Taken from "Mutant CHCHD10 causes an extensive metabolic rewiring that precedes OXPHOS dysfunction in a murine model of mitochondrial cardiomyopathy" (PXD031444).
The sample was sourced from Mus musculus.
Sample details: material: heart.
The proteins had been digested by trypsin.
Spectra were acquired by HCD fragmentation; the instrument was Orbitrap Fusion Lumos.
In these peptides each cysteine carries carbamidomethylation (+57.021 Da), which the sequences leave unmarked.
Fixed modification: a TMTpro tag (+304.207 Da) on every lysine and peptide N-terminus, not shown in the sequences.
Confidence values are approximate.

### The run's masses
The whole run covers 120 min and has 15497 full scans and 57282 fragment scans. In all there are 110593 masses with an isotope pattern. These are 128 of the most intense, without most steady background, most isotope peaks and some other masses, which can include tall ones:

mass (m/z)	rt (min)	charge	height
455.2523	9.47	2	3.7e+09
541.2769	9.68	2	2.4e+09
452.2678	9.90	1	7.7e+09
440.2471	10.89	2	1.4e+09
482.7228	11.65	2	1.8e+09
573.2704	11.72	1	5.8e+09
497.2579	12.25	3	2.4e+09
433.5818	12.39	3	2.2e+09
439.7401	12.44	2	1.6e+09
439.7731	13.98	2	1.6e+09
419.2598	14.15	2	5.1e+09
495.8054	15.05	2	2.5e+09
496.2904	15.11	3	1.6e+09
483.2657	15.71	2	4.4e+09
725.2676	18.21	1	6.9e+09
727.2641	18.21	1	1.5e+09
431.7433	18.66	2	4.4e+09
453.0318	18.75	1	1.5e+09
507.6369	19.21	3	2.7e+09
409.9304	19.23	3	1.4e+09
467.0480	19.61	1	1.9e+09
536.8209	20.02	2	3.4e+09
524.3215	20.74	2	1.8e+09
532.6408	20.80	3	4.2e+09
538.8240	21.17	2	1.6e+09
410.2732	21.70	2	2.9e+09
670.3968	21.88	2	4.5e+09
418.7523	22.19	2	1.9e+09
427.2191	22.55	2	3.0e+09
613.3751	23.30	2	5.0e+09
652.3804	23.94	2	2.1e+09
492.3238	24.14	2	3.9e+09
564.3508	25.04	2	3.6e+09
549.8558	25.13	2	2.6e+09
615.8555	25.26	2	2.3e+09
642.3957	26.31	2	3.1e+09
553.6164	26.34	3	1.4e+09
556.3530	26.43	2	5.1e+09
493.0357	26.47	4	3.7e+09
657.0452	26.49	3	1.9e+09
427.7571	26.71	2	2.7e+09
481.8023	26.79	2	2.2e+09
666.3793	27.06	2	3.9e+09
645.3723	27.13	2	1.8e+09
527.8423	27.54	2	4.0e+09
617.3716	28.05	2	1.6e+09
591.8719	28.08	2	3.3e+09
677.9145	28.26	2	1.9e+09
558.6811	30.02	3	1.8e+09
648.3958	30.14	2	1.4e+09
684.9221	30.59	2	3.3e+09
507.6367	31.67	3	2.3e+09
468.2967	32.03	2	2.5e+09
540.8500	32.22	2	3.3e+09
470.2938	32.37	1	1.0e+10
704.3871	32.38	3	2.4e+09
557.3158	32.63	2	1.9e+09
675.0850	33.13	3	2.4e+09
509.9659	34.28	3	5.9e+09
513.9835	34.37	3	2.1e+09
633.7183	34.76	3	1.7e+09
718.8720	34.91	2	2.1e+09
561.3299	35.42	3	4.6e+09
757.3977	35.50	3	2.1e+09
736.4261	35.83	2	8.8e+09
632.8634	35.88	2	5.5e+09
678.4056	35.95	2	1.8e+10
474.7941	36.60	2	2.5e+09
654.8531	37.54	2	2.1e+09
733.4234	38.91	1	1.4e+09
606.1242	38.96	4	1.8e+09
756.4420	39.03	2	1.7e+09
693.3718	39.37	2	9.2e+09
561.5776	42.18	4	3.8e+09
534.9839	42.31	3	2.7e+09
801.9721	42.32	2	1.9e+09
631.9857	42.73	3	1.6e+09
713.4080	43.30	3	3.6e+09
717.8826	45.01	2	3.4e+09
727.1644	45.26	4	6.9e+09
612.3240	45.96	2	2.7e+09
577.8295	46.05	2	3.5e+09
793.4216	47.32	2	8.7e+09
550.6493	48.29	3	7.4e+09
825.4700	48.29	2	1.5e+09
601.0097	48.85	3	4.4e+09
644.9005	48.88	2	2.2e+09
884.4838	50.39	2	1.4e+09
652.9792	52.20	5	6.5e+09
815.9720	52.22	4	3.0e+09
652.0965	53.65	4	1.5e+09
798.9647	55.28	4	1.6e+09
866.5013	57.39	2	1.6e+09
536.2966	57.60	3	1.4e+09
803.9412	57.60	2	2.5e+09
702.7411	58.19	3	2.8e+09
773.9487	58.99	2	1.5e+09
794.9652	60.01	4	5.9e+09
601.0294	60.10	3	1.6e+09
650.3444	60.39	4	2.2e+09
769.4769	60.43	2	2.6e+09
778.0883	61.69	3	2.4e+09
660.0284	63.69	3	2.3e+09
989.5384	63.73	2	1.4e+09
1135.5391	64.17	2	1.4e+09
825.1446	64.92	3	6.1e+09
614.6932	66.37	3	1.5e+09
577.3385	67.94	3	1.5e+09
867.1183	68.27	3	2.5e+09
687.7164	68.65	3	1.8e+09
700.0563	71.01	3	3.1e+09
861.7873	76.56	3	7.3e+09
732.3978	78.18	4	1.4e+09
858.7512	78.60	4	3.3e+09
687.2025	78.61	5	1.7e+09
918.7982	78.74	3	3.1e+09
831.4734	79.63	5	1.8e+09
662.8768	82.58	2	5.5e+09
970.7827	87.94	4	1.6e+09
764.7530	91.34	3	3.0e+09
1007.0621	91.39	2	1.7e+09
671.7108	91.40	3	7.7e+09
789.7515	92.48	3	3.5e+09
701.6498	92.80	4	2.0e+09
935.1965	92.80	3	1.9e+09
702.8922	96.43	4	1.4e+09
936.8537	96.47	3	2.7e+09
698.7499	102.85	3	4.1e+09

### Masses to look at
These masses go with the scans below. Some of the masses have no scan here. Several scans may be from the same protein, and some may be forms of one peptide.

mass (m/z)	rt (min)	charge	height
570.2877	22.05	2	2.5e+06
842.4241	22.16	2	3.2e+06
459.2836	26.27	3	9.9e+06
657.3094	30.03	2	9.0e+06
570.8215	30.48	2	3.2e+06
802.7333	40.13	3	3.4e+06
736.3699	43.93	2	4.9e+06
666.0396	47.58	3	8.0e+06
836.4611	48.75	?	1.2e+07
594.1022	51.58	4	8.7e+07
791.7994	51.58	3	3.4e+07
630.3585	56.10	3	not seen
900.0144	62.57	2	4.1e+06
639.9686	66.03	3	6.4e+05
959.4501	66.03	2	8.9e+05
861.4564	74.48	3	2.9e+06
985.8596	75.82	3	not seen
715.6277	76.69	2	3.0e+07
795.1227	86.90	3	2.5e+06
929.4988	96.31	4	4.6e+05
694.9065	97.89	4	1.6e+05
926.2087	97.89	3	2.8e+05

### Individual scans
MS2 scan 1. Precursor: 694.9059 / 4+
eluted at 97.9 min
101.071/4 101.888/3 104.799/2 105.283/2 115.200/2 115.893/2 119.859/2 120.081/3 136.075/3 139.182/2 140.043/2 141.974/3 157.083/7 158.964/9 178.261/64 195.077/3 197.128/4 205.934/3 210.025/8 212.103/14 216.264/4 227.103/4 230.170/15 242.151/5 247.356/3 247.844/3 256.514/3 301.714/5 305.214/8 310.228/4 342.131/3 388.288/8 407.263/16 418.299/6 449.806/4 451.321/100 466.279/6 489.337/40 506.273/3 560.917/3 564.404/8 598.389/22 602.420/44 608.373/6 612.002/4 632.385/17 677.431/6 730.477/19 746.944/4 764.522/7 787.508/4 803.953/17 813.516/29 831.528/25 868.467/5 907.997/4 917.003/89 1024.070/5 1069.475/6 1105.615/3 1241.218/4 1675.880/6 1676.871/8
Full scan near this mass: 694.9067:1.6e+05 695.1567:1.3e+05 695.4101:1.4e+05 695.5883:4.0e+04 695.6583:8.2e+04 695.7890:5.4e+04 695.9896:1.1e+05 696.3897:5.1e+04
Sequences that fit:
- LALQTIPEDLDLRDDSLLK (firm)
Source protein: Poly(A) polymerase alpha (Papola, Q61183) (or a close relative)
What each peak is: y1 451.321; y2 564.404; y4 764.522; y8^2 632.385; y11^2 803.953; y13^2 917.003; y15^2 1024.070; b1 418.299; b2 489.337; b3 602.420; b4 730.477; b5 831.528; y13-H2O^2 907.997; b5-H2O 813.516; internal-PE 227.103; internal-LQ 242.151; internal-PED 342.131; immonium Q 101.071; tag ion 305.214

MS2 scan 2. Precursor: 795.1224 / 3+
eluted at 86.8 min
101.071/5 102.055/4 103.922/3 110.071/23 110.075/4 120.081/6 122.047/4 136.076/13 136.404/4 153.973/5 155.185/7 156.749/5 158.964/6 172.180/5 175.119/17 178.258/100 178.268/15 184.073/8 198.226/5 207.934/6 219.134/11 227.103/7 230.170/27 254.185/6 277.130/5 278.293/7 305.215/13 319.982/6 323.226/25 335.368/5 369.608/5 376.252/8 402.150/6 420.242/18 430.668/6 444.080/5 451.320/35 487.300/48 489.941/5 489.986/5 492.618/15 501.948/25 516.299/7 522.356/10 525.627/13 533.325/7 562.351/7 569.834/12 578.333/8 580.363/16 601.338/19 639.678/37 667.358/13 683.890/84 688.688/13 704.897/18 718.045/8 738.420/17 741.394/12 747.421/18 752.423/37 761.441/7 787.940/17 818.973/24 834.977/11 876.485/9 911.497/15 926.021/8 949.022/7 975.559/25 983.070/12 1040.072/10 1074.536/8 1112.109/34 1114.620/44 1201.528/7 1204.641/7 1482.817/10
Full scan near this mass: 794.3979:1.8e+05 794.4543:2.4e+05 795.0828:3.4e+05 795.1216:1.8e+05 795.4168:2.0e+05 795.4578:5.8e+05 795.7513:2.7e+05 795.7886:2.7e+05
Sequences that fit:
- DLVDKGGDIFLDQLAR (firm)
Source protein: E3 ubiquitin-protein ligase HECTD1 (Hectd1, Q69ZR2)
What each peak is: y1 175.119; y4 487.300; y8 975.559; y11 1204.641; y12^2 818.973; y13^2 876.485; y14^2 926.021; b1 420.242; b2 533.325; b4 747.421; b8^2 704.897; b9^2 761.441; b10^2 834.977; b12^2 949.022; immonium Q 101.071; immonium F 120.081; tag ion 305.215

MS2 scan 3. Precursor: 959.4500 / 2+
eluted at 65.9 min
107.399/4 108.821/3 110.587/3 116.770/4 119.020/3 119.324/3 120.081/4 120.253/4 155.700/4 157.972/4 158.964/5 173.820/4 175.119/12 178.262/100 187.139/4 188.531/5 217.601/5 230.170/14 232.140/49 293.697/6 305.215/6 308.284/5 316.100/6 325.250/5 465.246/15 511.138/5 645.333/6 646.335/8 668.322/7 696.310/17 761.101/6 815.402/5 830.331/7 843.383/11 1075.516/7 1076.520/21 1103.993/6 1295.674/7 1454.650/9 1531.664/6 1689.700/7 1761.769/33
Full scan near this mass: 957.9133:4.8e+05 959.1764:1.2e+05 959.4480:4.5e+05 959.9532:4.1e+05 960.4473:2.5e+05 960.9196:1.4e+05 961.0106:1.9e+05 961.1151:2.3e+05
Sequences that fit:
- CACFPGFELQGDGR (good)
Source protein: Fibulin-2 (Fbln2, P37889)
What each peak is: y1 175.119; y2 232.140; y6 645.333; y10 1075.516; b1 465.246; b3 696.310; b4 843.383; a3 668.322; immonium F 120.081; tag ion 305.215

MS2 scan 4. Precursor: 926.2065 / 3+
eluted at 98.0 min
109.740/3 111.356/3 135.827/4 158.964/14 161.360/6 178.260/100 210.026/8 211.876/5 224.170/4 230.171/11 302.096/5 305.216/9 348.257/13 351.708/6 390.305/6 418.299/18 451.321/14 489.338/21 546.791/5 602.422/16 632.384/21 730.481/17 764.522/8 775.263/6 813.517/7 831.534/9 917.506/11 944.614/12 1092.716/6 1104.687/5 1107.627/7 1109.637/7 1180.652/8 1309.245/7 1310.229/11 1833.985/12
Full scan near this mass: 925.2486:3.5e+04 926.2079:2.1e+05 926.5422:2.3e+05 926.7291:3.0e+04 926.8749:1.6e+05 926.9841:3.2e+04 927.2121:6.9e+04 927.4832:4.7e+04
The same neutral mass as scan 1, at another charge and at about the same time. The peaks in common include scan 1's b1, b2, b3, b4, b5, y1, y4 and y8^2.
Sequences that fit:
- LALQTIPEDLDLRDDSLLK (firm)
Source protein: Poly(A) polymerase alpha (Papola, Q61183) (or a close relative)
What each peak is: y1 451.321; y4 764.522; y8^2 632.384; b1 418.299; b2 489.338; b3 602.422; b4 730.481; b5 831.534; b6 944.614; b5-H2O 813.517; a1 390.305; tag ion 305.216

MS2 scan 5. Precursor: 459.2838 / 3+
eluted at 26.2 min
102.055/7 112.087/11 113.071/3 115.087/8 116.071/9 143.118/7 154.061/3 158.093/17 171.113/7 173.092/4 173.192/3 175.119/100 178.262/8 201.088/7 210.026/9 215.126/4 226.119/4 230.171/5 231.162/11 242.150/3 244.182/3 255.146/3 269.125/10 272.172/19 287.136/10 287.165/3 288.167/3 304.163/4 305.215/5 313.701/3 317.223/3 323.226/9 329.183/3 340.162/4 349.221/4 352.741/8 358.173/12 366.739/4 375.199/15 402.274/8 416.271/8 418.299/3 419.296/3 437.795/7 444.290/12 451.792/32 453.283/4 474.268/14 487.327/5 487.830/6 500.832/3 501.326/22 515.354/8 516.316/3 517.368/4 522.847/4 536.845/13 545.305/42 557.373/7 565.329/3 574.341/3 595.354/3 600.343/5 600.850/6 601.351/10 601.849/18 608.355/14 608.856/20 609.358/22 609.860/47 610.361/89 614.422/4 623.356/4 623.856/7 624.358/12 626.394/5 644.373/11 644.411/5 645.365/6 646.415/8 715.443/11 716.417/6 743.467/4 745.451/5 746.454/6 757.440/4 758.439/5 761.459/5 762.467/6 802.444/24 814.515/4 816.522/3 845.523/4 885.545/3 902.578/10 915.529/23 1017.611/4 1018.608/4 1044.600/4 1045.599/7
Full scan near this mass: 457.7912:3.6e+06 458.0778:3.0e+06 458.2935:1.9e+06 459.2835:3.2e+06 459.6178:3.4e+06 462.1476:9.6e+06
Sequences that fit:
- RISAVAVAER (firm)
Source protein: ATP-dependent RNA helicase A (Dhx9, O70133)
What each peak is: y1 175.119; y2 304.163; y3 375.199; y4 474.268; y5 545.305; y6 644.373; y8 802.444; y9 915.529; b1^2 231.162; b4^2 366.739; b5^2 416.271; b6 902.578; b6^2 451.792; b7^2 501.326; b8^2 536.845; y1-NH3 158.093; y2-NH3 287.136; y3-NH3 358.173; b2-NH3 557.373; b3-NH3 644.411; b4-NH3 715.443; b5-NH3 814.515; b6-NH3 885.545; p-H2O^3 453.283; internal-AV-CO 143.118; internal-AV 171.113; internal-AE-CO 173.092; internal-AE 201.088; internal-AVA 242.150; internal-SAVA 329.183; immonium E 102.055; immonium R-NH3 112.087; tag ion 305.215

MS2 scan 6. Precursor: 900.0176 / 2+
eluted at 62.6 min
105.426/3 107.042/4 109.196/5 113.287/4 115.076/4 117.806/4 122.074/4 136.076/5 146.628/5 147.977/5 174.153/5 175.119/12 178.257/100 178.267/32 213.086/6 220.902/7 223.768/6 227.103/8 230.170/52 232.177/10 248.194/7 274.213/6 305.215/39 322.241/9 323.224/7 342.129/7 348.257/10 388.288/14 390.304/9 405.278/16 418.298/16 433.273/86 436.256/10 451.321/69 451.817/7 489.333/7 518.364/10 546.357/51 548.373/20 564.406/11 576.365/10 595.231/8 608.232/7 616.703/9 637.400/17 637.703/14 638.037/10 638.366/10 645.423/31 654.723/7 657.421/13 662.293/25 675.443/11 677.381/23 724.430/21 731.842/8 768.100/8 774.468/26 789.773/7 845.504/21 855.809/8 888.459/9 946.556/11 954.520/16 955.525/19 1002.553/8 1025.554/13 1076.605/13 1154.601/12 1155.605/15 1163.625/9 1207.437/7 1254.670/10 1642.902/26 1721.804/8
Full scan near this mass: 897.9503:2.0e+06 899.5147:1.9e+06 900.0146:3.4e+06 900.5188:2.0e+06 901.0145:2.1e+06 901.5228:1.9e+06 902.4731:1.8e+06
Sequences that fit:
- QIVEATESWK (firm)
Source protein: Intercellular adhesion molecule 2 (Icam2, P35330)
What each peak is: y1 451.321; y2 637.400; y3 724.430; y5 954.520; y6 1025.554; y7 1154.601; b1 433.273; b2 546.357; b3 645.423; b4 774.468; b5 845.504; b6 946.556; a1 405.278; a2 518.364; tag ion 305.215; y5 iso1 955.525; y7 iso1 1155.605

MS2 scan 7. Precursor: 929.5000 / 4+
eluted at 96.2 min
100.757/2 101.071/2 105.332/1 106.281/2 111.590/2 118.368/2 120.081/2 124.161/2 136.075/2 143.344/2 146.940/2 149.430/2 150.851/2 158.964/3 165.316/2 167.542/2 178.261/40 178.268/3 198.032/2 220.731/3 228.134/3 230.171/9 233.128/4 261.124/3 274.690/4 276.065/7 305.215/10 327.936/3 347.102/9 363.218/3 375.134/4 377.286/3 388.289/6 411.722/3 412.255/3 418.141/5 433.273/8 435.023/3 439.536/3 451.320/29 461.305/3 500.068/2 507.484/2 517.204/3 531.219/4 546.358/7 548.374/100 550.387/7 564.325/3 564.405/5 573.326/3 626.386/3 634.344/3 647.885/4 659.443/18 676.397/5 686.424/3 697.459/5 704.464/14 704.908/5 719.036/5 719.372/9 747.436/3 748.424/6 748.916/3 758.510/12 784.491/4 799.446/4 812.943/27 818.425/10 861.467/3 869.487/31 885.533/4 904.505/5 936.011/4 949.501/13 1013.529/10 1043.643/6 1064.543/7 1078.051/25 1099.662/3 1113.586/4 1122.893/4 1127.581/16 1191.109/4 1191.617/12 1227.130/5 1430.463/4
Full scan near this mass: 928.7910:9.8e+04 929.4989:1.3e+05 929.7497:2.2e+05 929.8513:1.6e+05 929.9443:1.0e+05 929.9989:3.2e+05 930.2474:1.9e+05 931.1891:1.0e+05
Sequences that fit:
- NSQLDKNSEICQEVQAVCDALGVPK (firm)
Source protein: Protein FAM98B (Fam98b, Q80VD1)
What each peak is: y1 451.320; y2 548.374; y2^2 274.690; y4 704.464; b3 634.344; b4 747.436; b6^2 647.885; b7^2 704.908; b8^2 748.424; b9^2 812.943; b10^2 869.487; b11^2 949.501; b12^2 1013.529; b13^2 1078.051; b14^2 1127.581; b15^2 1191.617; b16^2 1227.130; internal-VQ 228.134; internal-CD 276.065; internal-CDA 347.102; internal-VCD 375.134; internal-CQE 418.141; immonium Q 101.071; tag ion 305.215

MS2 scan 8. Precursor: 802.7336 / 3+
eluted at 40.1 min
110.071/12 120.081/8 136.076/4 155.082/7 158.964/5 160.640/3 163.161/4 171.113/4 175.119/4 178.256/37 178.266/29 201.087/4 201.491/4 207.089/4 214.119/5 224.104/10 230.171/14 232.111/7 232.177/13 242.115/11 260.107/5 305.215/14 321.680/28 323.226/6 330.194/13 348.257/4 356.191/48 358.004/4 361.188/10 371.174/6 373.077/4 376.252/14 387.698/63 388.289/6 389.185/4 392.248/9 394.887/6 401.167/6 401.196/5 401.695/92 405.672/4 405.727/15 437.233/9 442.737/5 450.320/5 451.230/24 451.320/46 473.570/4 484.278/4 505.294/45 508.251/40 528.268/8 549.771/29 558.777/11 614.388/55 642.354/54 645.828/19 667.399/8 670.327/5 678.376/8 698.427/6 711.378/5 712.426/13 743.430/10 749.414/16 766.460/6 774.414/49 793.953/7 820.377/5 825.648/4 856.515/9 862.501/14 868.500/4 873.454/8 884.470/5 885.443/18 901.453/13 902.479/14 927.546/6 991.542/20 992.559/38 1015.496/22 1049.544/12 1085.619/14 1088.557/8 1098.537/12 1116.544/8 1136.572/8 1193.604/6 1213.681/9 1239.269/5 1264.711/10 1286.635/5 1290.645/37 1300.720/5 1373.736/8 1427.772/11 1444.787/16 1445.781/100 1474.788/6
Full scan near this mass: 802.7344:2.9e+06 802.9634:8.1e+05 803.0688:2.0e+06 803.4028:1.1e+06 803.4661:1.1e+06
Sequences that fit:
- AEHCVNTPGSFQCYK (firm)
Source protein: Fibulin-2 (Fbln2, P37889)
What each peak is: y1 451.320; y2 614.388; y3 774.414; y4 902.479; y5 1049.544; y6 1136.572; y7 1193.604; y8 1290.645; y8^2 645.828; b1 376.252; b2 505.294; b3 642.354; b3^2 321.680; b4^2 401.695; b5 901.453; b5^2 451.230; b6 1015.496; b6^2 508.251; b7 1116.544; b7^2 558.777; y4-NH3 885.443; b7-H2O 1098.537; b7-H2O^2 549.771; b10-H2O^2 670.327; a1 348.257; a5 873.454; internal-PG 155.082; internal-VN 214.119; internal-PGS-H2O 224.104; internal-CV-CO 232.111; internal-PGS 242.115; internal-CV 260.107; internal-PGSF 389.185; immonium H 110.071; immonium F 120.081; immonium Y 136.076; tag ion 305.215

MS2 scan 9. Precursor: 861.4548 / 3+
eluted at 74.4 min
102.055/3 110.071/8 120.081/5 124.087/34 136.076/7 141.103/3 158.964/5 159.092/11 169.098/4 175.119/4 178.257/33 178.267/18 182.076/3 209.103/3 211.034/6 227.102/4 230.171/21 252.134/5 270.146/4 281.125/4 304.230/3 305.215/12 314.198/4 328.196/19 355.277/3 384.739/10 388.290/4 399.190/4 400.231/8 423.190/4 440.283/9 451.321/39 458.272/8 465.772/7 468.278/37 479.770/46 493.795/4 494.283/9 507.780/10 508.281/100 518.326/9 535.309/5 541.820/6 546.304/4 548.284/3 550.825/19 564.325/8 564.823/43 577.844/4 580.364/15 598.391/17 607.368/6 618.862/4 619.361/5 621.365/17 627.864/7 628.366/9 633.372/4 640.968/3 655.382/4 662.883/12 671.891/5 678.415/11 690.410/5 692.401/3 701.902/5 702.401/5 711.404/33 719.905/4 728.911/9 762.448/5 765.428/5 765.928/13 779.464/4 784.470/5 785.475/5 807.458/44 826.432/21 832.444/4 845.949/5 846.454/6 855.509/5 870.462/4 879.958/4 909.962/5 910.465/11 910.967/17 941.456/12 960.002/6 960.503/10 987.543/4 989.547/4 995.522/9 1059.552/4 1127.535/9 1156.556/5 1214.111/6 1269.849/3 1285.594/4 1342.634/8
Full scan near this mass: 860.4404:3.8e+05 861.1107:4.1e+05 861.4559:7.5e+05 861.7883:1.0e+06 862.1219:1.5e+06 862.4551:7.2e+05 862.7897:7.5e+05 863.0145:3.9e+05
Sequences that fit:
- NVHLFATPLEANLEEAEPGAR (good)
Source protein: Vascular endothelial growth factor receptor 3 (Flt4, P35917)
What each peak is: y1 175.119; y4 400.231; y11 1156.556; y12 1285.594; b2 518.326; b3 655.382; b3^2 328.196; b4^2 384.739; b5^2 458.272; b6^2 493.795; b7-H2O^2 535.309; immonium E 102.055; immonium H 110.071; immonium F 120.081; tag ion 305.215

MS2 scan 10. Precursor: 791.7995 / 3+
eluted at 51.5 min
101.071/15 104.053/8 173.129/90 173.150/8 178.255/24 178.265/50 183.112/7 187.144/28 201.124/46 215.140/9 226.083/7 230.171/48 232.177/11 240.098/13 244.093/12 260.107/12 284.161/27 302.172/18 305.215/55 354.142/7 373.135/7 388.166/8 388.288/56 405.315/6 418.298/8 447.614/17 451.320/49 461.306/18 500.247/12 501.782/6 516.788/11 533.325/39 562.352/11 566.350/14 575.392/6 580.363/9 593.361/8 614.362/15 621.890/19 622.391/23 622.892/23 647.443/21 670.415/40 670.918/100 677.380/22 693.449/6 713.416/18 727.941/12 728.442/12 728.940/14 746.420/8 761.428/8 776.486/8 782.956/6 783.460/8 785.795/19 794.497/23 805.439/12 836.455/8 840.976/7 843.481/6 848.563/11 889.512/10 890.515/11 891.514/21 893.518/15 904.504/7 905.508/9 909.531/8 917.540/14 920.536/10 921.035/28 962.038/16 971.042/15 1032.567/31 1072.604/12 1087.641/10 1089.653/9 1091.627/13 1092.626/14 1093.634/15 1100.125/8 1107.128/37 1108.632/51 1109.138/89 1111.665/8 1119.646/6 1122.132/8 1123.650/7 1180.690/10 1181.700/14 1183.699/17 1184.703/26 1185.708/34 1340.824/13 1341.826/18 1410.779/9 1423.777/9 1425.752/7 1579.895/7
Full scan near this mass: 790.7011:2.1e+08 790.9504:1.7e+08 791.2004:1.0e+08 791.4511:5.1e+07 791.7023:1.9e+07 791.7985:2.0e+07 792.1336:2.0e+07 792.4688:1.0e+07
Sequences that fit:
- LDLRDDKDTIEK (firm)
Source protein: Ras-related C3 botulinum toxin substrate 1 (Rac1, P63001) (or a close relative)
What each peak is: y1 451.320; y2 580.363; y3 693.449; y4 794.497; y5 909.531; y6 1341.826; y10^2 921.035; y10^3 614.362; b1 418.298; b2 533.325; b5 917.540; b6 1032.567; b6^2 516.788; b8 1579.895; b9^2 840.976; b11^2 962.038; y2-H2O 562.352; y4-H2O 776.486; y5-H2O 891.514; p-H2O^3 785.795; tag ion 305.215

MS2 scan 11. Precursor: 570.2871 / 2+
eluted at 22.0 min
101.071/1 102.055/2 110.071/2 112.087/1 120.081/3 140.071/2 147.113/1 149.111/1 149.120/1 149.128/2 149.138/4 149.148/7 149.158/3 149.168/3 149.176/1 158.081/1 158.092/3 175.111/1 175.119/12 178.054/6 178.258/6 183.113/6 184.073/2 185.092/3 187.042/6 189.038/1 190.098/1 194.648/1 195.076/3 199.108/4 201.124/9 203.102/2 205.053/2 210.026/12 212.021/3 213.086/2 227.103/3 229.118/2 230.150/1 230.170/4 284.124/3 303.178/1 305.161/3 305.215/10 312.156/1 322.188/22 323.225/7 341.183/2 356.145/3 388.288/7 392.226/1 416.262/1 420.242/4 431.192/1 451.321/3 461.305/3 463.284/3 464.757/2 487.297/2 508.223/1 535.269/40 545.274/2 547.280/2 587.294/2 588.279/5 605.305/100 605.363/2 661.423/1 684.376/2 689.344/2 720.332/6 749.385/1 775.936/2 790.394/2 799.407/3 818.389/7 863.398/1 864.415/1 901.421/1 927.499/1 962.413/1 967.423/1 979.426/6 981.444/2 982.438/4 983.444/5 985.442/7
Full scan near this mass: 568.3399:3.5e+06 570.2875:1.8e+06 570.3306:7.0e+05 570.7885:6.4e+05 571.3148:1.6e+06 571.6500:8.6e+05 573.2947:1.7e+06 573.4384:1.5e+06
Sequences that fit:
- DDPGEFR (tentative)
Source protein: E3 ubiquitin-protein ligase HECTD1 (Hectd1, Q69ZR2), if the peptide is right
What each peak is: y1 175.119; y2 322.188; y5 605.305; y6 720.332; b1 420.242; b2 535.269; b4 689.344; b5 818.389; y1-NH3 158.092; y2-NH3 305.161; y5-H2O 587.294; y5-NH3 588.279; a5 790.394; internal-DP-CO 185.092; internal-DP 213.086; internal-PGE 284.124; internal-PGEF 431.192; immonium E 102.055; immonium R-NH3 112.087; immonium F 120.081; tag ion 305.215

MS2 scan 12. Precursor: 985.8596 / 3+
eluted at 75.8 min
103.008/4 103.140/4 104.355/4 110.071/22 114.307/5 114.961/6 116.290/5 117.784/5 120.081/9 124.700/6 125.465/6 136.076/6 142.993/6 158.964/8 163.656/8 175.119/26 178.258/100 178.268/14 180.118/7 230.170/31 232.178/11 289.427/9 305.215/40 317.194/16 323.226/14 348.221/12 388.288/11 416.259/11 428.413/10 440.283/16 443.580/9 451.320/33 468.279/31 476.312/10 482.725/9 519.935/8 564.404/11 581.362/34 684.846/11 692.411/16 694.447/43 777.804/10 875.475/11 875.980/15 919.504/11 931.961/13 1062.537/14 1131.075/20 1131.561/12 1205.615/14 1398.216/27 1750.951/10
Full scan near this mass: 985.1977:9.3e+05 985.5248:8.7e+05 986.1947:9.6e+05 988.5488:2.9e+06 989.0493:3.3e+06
Sequences that fit:
- YLLHEEDYFGEKEYLVAAR selected as M+2 (good)
Source protein: Dihydroxyacetone phosphate acyltransferase (Gnpat, P98192)
What each peak is: y1 175.119; y3 317.194; y4 416.259; y6 692.411; y12^2 875.475; b1 468.279; b2 581.362; b3 694.447; a1 440.283; immonium H 110.071; immonium F 120.081; immonium Y 136.076; tag ion 305.215; y12^2 iso1 875.980

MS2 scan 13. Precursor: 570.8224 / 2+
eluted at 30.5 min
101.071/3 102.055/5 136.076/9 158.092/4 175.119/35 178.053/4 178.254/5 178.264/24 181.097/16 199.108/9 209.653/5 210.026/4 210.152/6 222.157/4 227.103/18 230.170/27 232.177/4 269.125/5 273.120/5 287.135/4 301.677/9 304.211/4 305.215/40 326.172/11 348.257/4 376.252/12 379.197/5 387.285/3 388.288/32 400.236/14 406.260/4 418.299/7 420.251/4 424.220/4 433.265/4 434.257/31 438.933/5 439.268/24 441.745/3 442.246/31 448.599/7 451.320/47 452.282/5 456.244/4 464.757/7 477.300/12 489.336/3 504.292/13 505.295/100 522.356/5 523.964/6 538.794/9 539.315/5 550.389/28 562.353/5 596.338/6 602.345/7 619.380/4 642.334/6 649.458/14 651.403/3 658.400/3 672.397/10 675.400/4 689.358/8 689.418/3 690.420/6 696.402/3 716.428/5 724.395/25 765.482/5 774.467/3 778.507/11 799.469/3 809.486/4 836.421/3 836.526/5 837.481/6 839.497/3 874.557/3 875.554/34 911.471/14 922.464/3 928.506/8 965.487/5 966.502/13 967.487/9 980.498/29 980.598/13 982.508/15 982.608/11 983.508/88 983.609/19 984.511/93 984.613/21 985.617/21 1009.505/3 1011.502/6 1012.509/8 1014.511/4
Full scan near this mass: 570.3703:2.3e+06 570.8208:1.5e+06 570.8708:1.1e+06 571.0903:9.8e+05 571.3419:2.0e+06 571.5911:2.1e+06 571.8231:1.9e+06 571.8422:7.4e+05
Sequences that fit:
- FSGQIER (fair)
Source protein: Periodic tryptophan protein 1 homolog (Pwp1, Q99LL5), if the peptide is right
What each peak is: y1 175.119; y6 689.358; b1 452.282; b2 539.315; b3 596.338; b4 724.395; b5 837.481; y1-NH3 158.092; y2-NH3 287.135; a4 696.402; a5 809.486; immonium Q 101.071; immonium E 102.055; tag ion 305.215

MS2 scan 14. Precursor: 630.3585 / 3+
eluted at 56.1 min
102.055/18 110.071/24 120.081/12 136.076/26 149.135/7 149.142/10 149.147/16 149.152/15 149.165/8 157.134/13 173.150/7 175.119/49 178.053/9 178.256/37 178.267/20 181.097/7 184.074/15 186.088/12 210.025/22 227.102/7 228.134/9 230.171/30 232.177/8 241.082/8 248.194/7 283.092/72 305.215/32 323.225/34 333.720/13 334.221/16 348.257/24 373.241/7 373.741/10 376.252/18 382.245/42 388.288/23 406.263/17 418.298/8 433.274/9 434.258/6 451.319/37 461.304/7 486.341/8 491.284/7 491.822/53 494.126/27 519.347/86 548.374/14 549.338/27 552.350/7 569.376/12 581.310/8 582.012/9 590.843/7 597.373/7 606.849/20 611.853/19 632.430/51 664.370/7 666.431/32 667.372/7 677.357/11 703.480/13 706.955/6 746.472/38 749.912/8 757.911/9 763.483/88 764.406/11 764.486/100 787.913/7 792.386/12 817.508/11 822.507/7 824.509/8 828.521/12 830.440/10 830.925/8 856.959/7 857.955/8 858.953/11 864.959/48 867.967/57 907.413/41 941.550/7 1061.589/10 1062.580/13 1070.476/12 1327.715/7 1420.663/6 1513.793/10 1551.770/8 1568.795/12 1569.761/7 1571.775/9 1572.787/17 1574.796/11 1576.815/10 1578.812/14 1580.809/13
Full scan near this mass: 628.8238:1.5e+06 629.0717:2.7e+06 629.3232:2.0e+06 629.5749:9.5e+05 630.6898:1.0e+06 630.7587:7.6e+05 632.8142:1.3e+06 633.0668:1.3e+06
Sequences that fit:
- AWDDDYVLKR (good)
Source protein: E3 ubiquitin-protein ligase HECTD1 (Hectd1, Q69ZR2)
What each peak is: y1 175.119; y5^2 491.822; y6^2 549.338; y7^2 606.849; y8 1327.715; y9 1513.793; b1 376.252; b3 677.357; b4 792.386; b5 907.413; b6 1070.476; y3-NH3 703.480; a1 348.257; immonium Y 136.076; tag ion 305.215

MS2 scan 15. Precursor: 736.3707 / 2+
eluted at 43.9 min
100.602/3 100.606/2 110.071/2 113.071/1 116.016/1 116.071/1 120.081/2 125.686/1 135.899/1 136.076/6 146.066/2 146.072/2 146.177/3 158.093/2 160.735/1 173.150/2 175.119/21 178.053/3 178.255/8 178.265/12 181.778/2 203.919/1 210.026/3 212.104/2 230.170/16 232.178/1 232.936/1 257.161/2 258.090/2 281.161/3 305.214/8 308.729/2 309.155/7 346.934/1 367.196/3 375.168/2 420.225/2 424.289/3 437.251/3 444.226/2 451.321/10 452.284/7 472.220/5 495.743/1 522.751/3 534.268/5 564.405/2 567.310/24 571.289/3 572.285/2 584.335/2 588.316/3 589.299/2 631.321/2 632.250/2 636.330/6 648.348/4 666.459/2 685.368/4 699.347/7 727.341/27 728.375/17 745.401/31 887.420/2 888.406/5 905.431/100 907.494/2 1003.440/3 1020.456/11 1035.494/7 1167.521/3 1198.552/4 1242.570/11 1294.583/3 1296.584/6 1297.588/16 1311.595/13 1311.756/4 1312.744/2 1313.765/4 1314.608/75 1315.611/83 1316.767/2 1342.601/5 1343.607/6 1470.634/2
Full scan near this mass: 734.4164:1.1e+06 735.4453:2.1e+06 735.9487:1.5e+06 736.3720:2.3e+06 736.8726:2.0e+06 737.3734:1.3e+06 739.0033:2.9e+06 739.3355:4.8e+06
Sequences that fit:
- FDCPPNYVR (firm)
Source protein: Fibulin-2 (Fbln2, P37889)
What each peak is: y1 175.119; y3 437.251; y5 648.348; y6 745.401; y7 905.431; y8 1020.456; b1 452.284; b2 567.310; b3 727.341; b6 1035.494; b7 1198.552; y1-NH3 158.093; y2-NH3 257.161; y3-NH3 420.225; y4-NH3 534.268; y5-NH3 631.321; y6-NH3 728.375; y7-NH3 888.406; y8-NH3 1003.440; a1 424.289; a3 699.347; internal-PN 212.104; internal-CP 258.090; internal-PPN 309.155; internal-PNY 375.168; internal-PPNY 472.220; internal-PPNYV 571.289; immonium F 120.081; immonium Y 136.076; tag ion 305.214

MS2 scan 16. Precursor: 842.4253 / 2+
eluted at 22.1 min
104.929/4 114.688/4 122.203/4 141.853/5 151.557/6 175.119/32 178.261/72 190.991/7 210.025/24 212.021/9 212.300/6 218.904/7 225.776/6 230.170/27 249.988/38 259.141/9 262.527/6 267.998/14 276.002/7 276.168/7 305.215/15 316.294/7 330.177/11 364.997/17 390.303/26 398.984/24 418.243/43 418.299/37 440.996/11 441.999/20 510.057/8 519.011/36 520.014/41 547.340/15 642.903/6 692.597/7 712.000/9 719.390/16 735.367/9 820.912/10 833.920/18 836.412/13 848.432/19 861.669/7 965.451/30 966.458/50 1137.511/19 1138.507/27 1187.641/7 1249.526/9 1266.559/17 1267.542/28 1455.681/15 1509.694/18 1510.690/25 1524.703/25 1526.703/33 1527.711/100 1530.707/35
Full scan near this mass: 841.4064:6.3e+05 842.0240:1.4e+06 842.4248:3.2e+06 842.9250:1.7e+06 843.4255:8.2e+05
Sequences that fit:
- IEGDETSTEAATR (firm)
Source protein: DNA-directed RNA polymerases I, II, and III subunit RPABC3 (Polr2h, Q923G2)
What each peak is: y1 175.119; y2 276.168; y4 418.243; y7 735.367; y8 836.412; y9 965.451; y11 1137.511; y12 1266.559; b1 418.299; b2 547.340; b4 719.390; b5 848.432; y2-NH3 259.141; y3-NH3 330.177; y12-NH3 1249.526; a1 390.303; p-NH3^2 833.920; tag ion 305.215

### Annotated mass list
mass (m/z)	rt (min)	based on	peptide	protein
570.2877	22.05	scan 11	DDPGEFR (only a guess)	Hectd1, if the peptide is right
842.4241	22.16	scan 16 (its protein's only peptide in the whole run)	IEGDETSTEAATR	Polr2h (rests on one peptide)
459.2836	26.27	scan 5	RISAVAVAER	Dhx9
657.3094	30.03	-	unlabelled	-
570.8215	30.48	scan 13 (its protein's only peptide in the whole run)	FSGQIER (uncertain)	Pwp1, if the peptide is right (rests on one peptide)
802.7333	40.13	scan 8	AEHCVNTPGSFQCYK	Fbln2
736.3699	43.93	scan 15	FDCPPNYVR	Fbln2
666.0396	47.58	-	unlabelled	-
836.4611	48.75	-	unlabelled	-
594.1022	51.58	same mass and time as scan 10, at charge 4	LDLRDDKDTIEK	Rac1 (or a close relative)
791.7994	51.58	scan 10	LDLRDDKDTIEK	Rac1 (or a close relative)
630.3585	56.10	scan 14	AWDDDYVLKR	Hectd1
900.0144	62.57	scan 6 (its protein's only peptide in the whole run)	QIVEATESWK	Icam2 (rests on one peptide)
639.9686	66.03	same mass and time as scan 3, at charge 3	CACFPGFELQGDGR	Fbln2
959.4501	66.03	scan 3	CACFPGFELQGDGR	Fbln2
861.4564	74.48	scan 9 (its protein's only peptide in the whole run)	NVHLFATPLEANLEEAEPGAR	Flt4 (rests on one peptide)
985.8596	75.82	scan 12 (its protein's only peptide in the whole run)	YLLHEEDYFGEKEYLVAAR selected as M+2	Gnpat (rests on one peptide)
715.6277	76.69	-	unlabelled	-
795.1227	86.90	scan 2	DLVDKGGDIFLDQLAR	Hectd1
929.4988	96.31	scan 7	NSQLDKNSEICQEVQAVCDALGVPK	Fam98b
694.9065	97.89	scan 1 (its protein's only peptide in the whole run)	LALQTIPEDLDLRDDSLLK	Papola (or a close relative) (rests on one peptide)
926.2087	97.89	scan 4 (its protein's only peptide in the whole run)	LALQTIPEDLDLRDDSLLK	Papola (or a close relative) (rests on one peptide)

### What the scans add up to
- Scans 2 and 14: 2 peptides of E3 ubiquitin-protein ligase HECTD1 (Hectd1, Q69ZR2). These scans cover residues 603-618 and 1765-1774 of its 2618 residues. Scan 11 may belong here too.
- Scans 3, 8 and 15: 3 peptides of Fibulin-2 (Fbln2, P37889). These scans cover residues 619-632, 770-784 and 1091-1099 of its 1221 residues.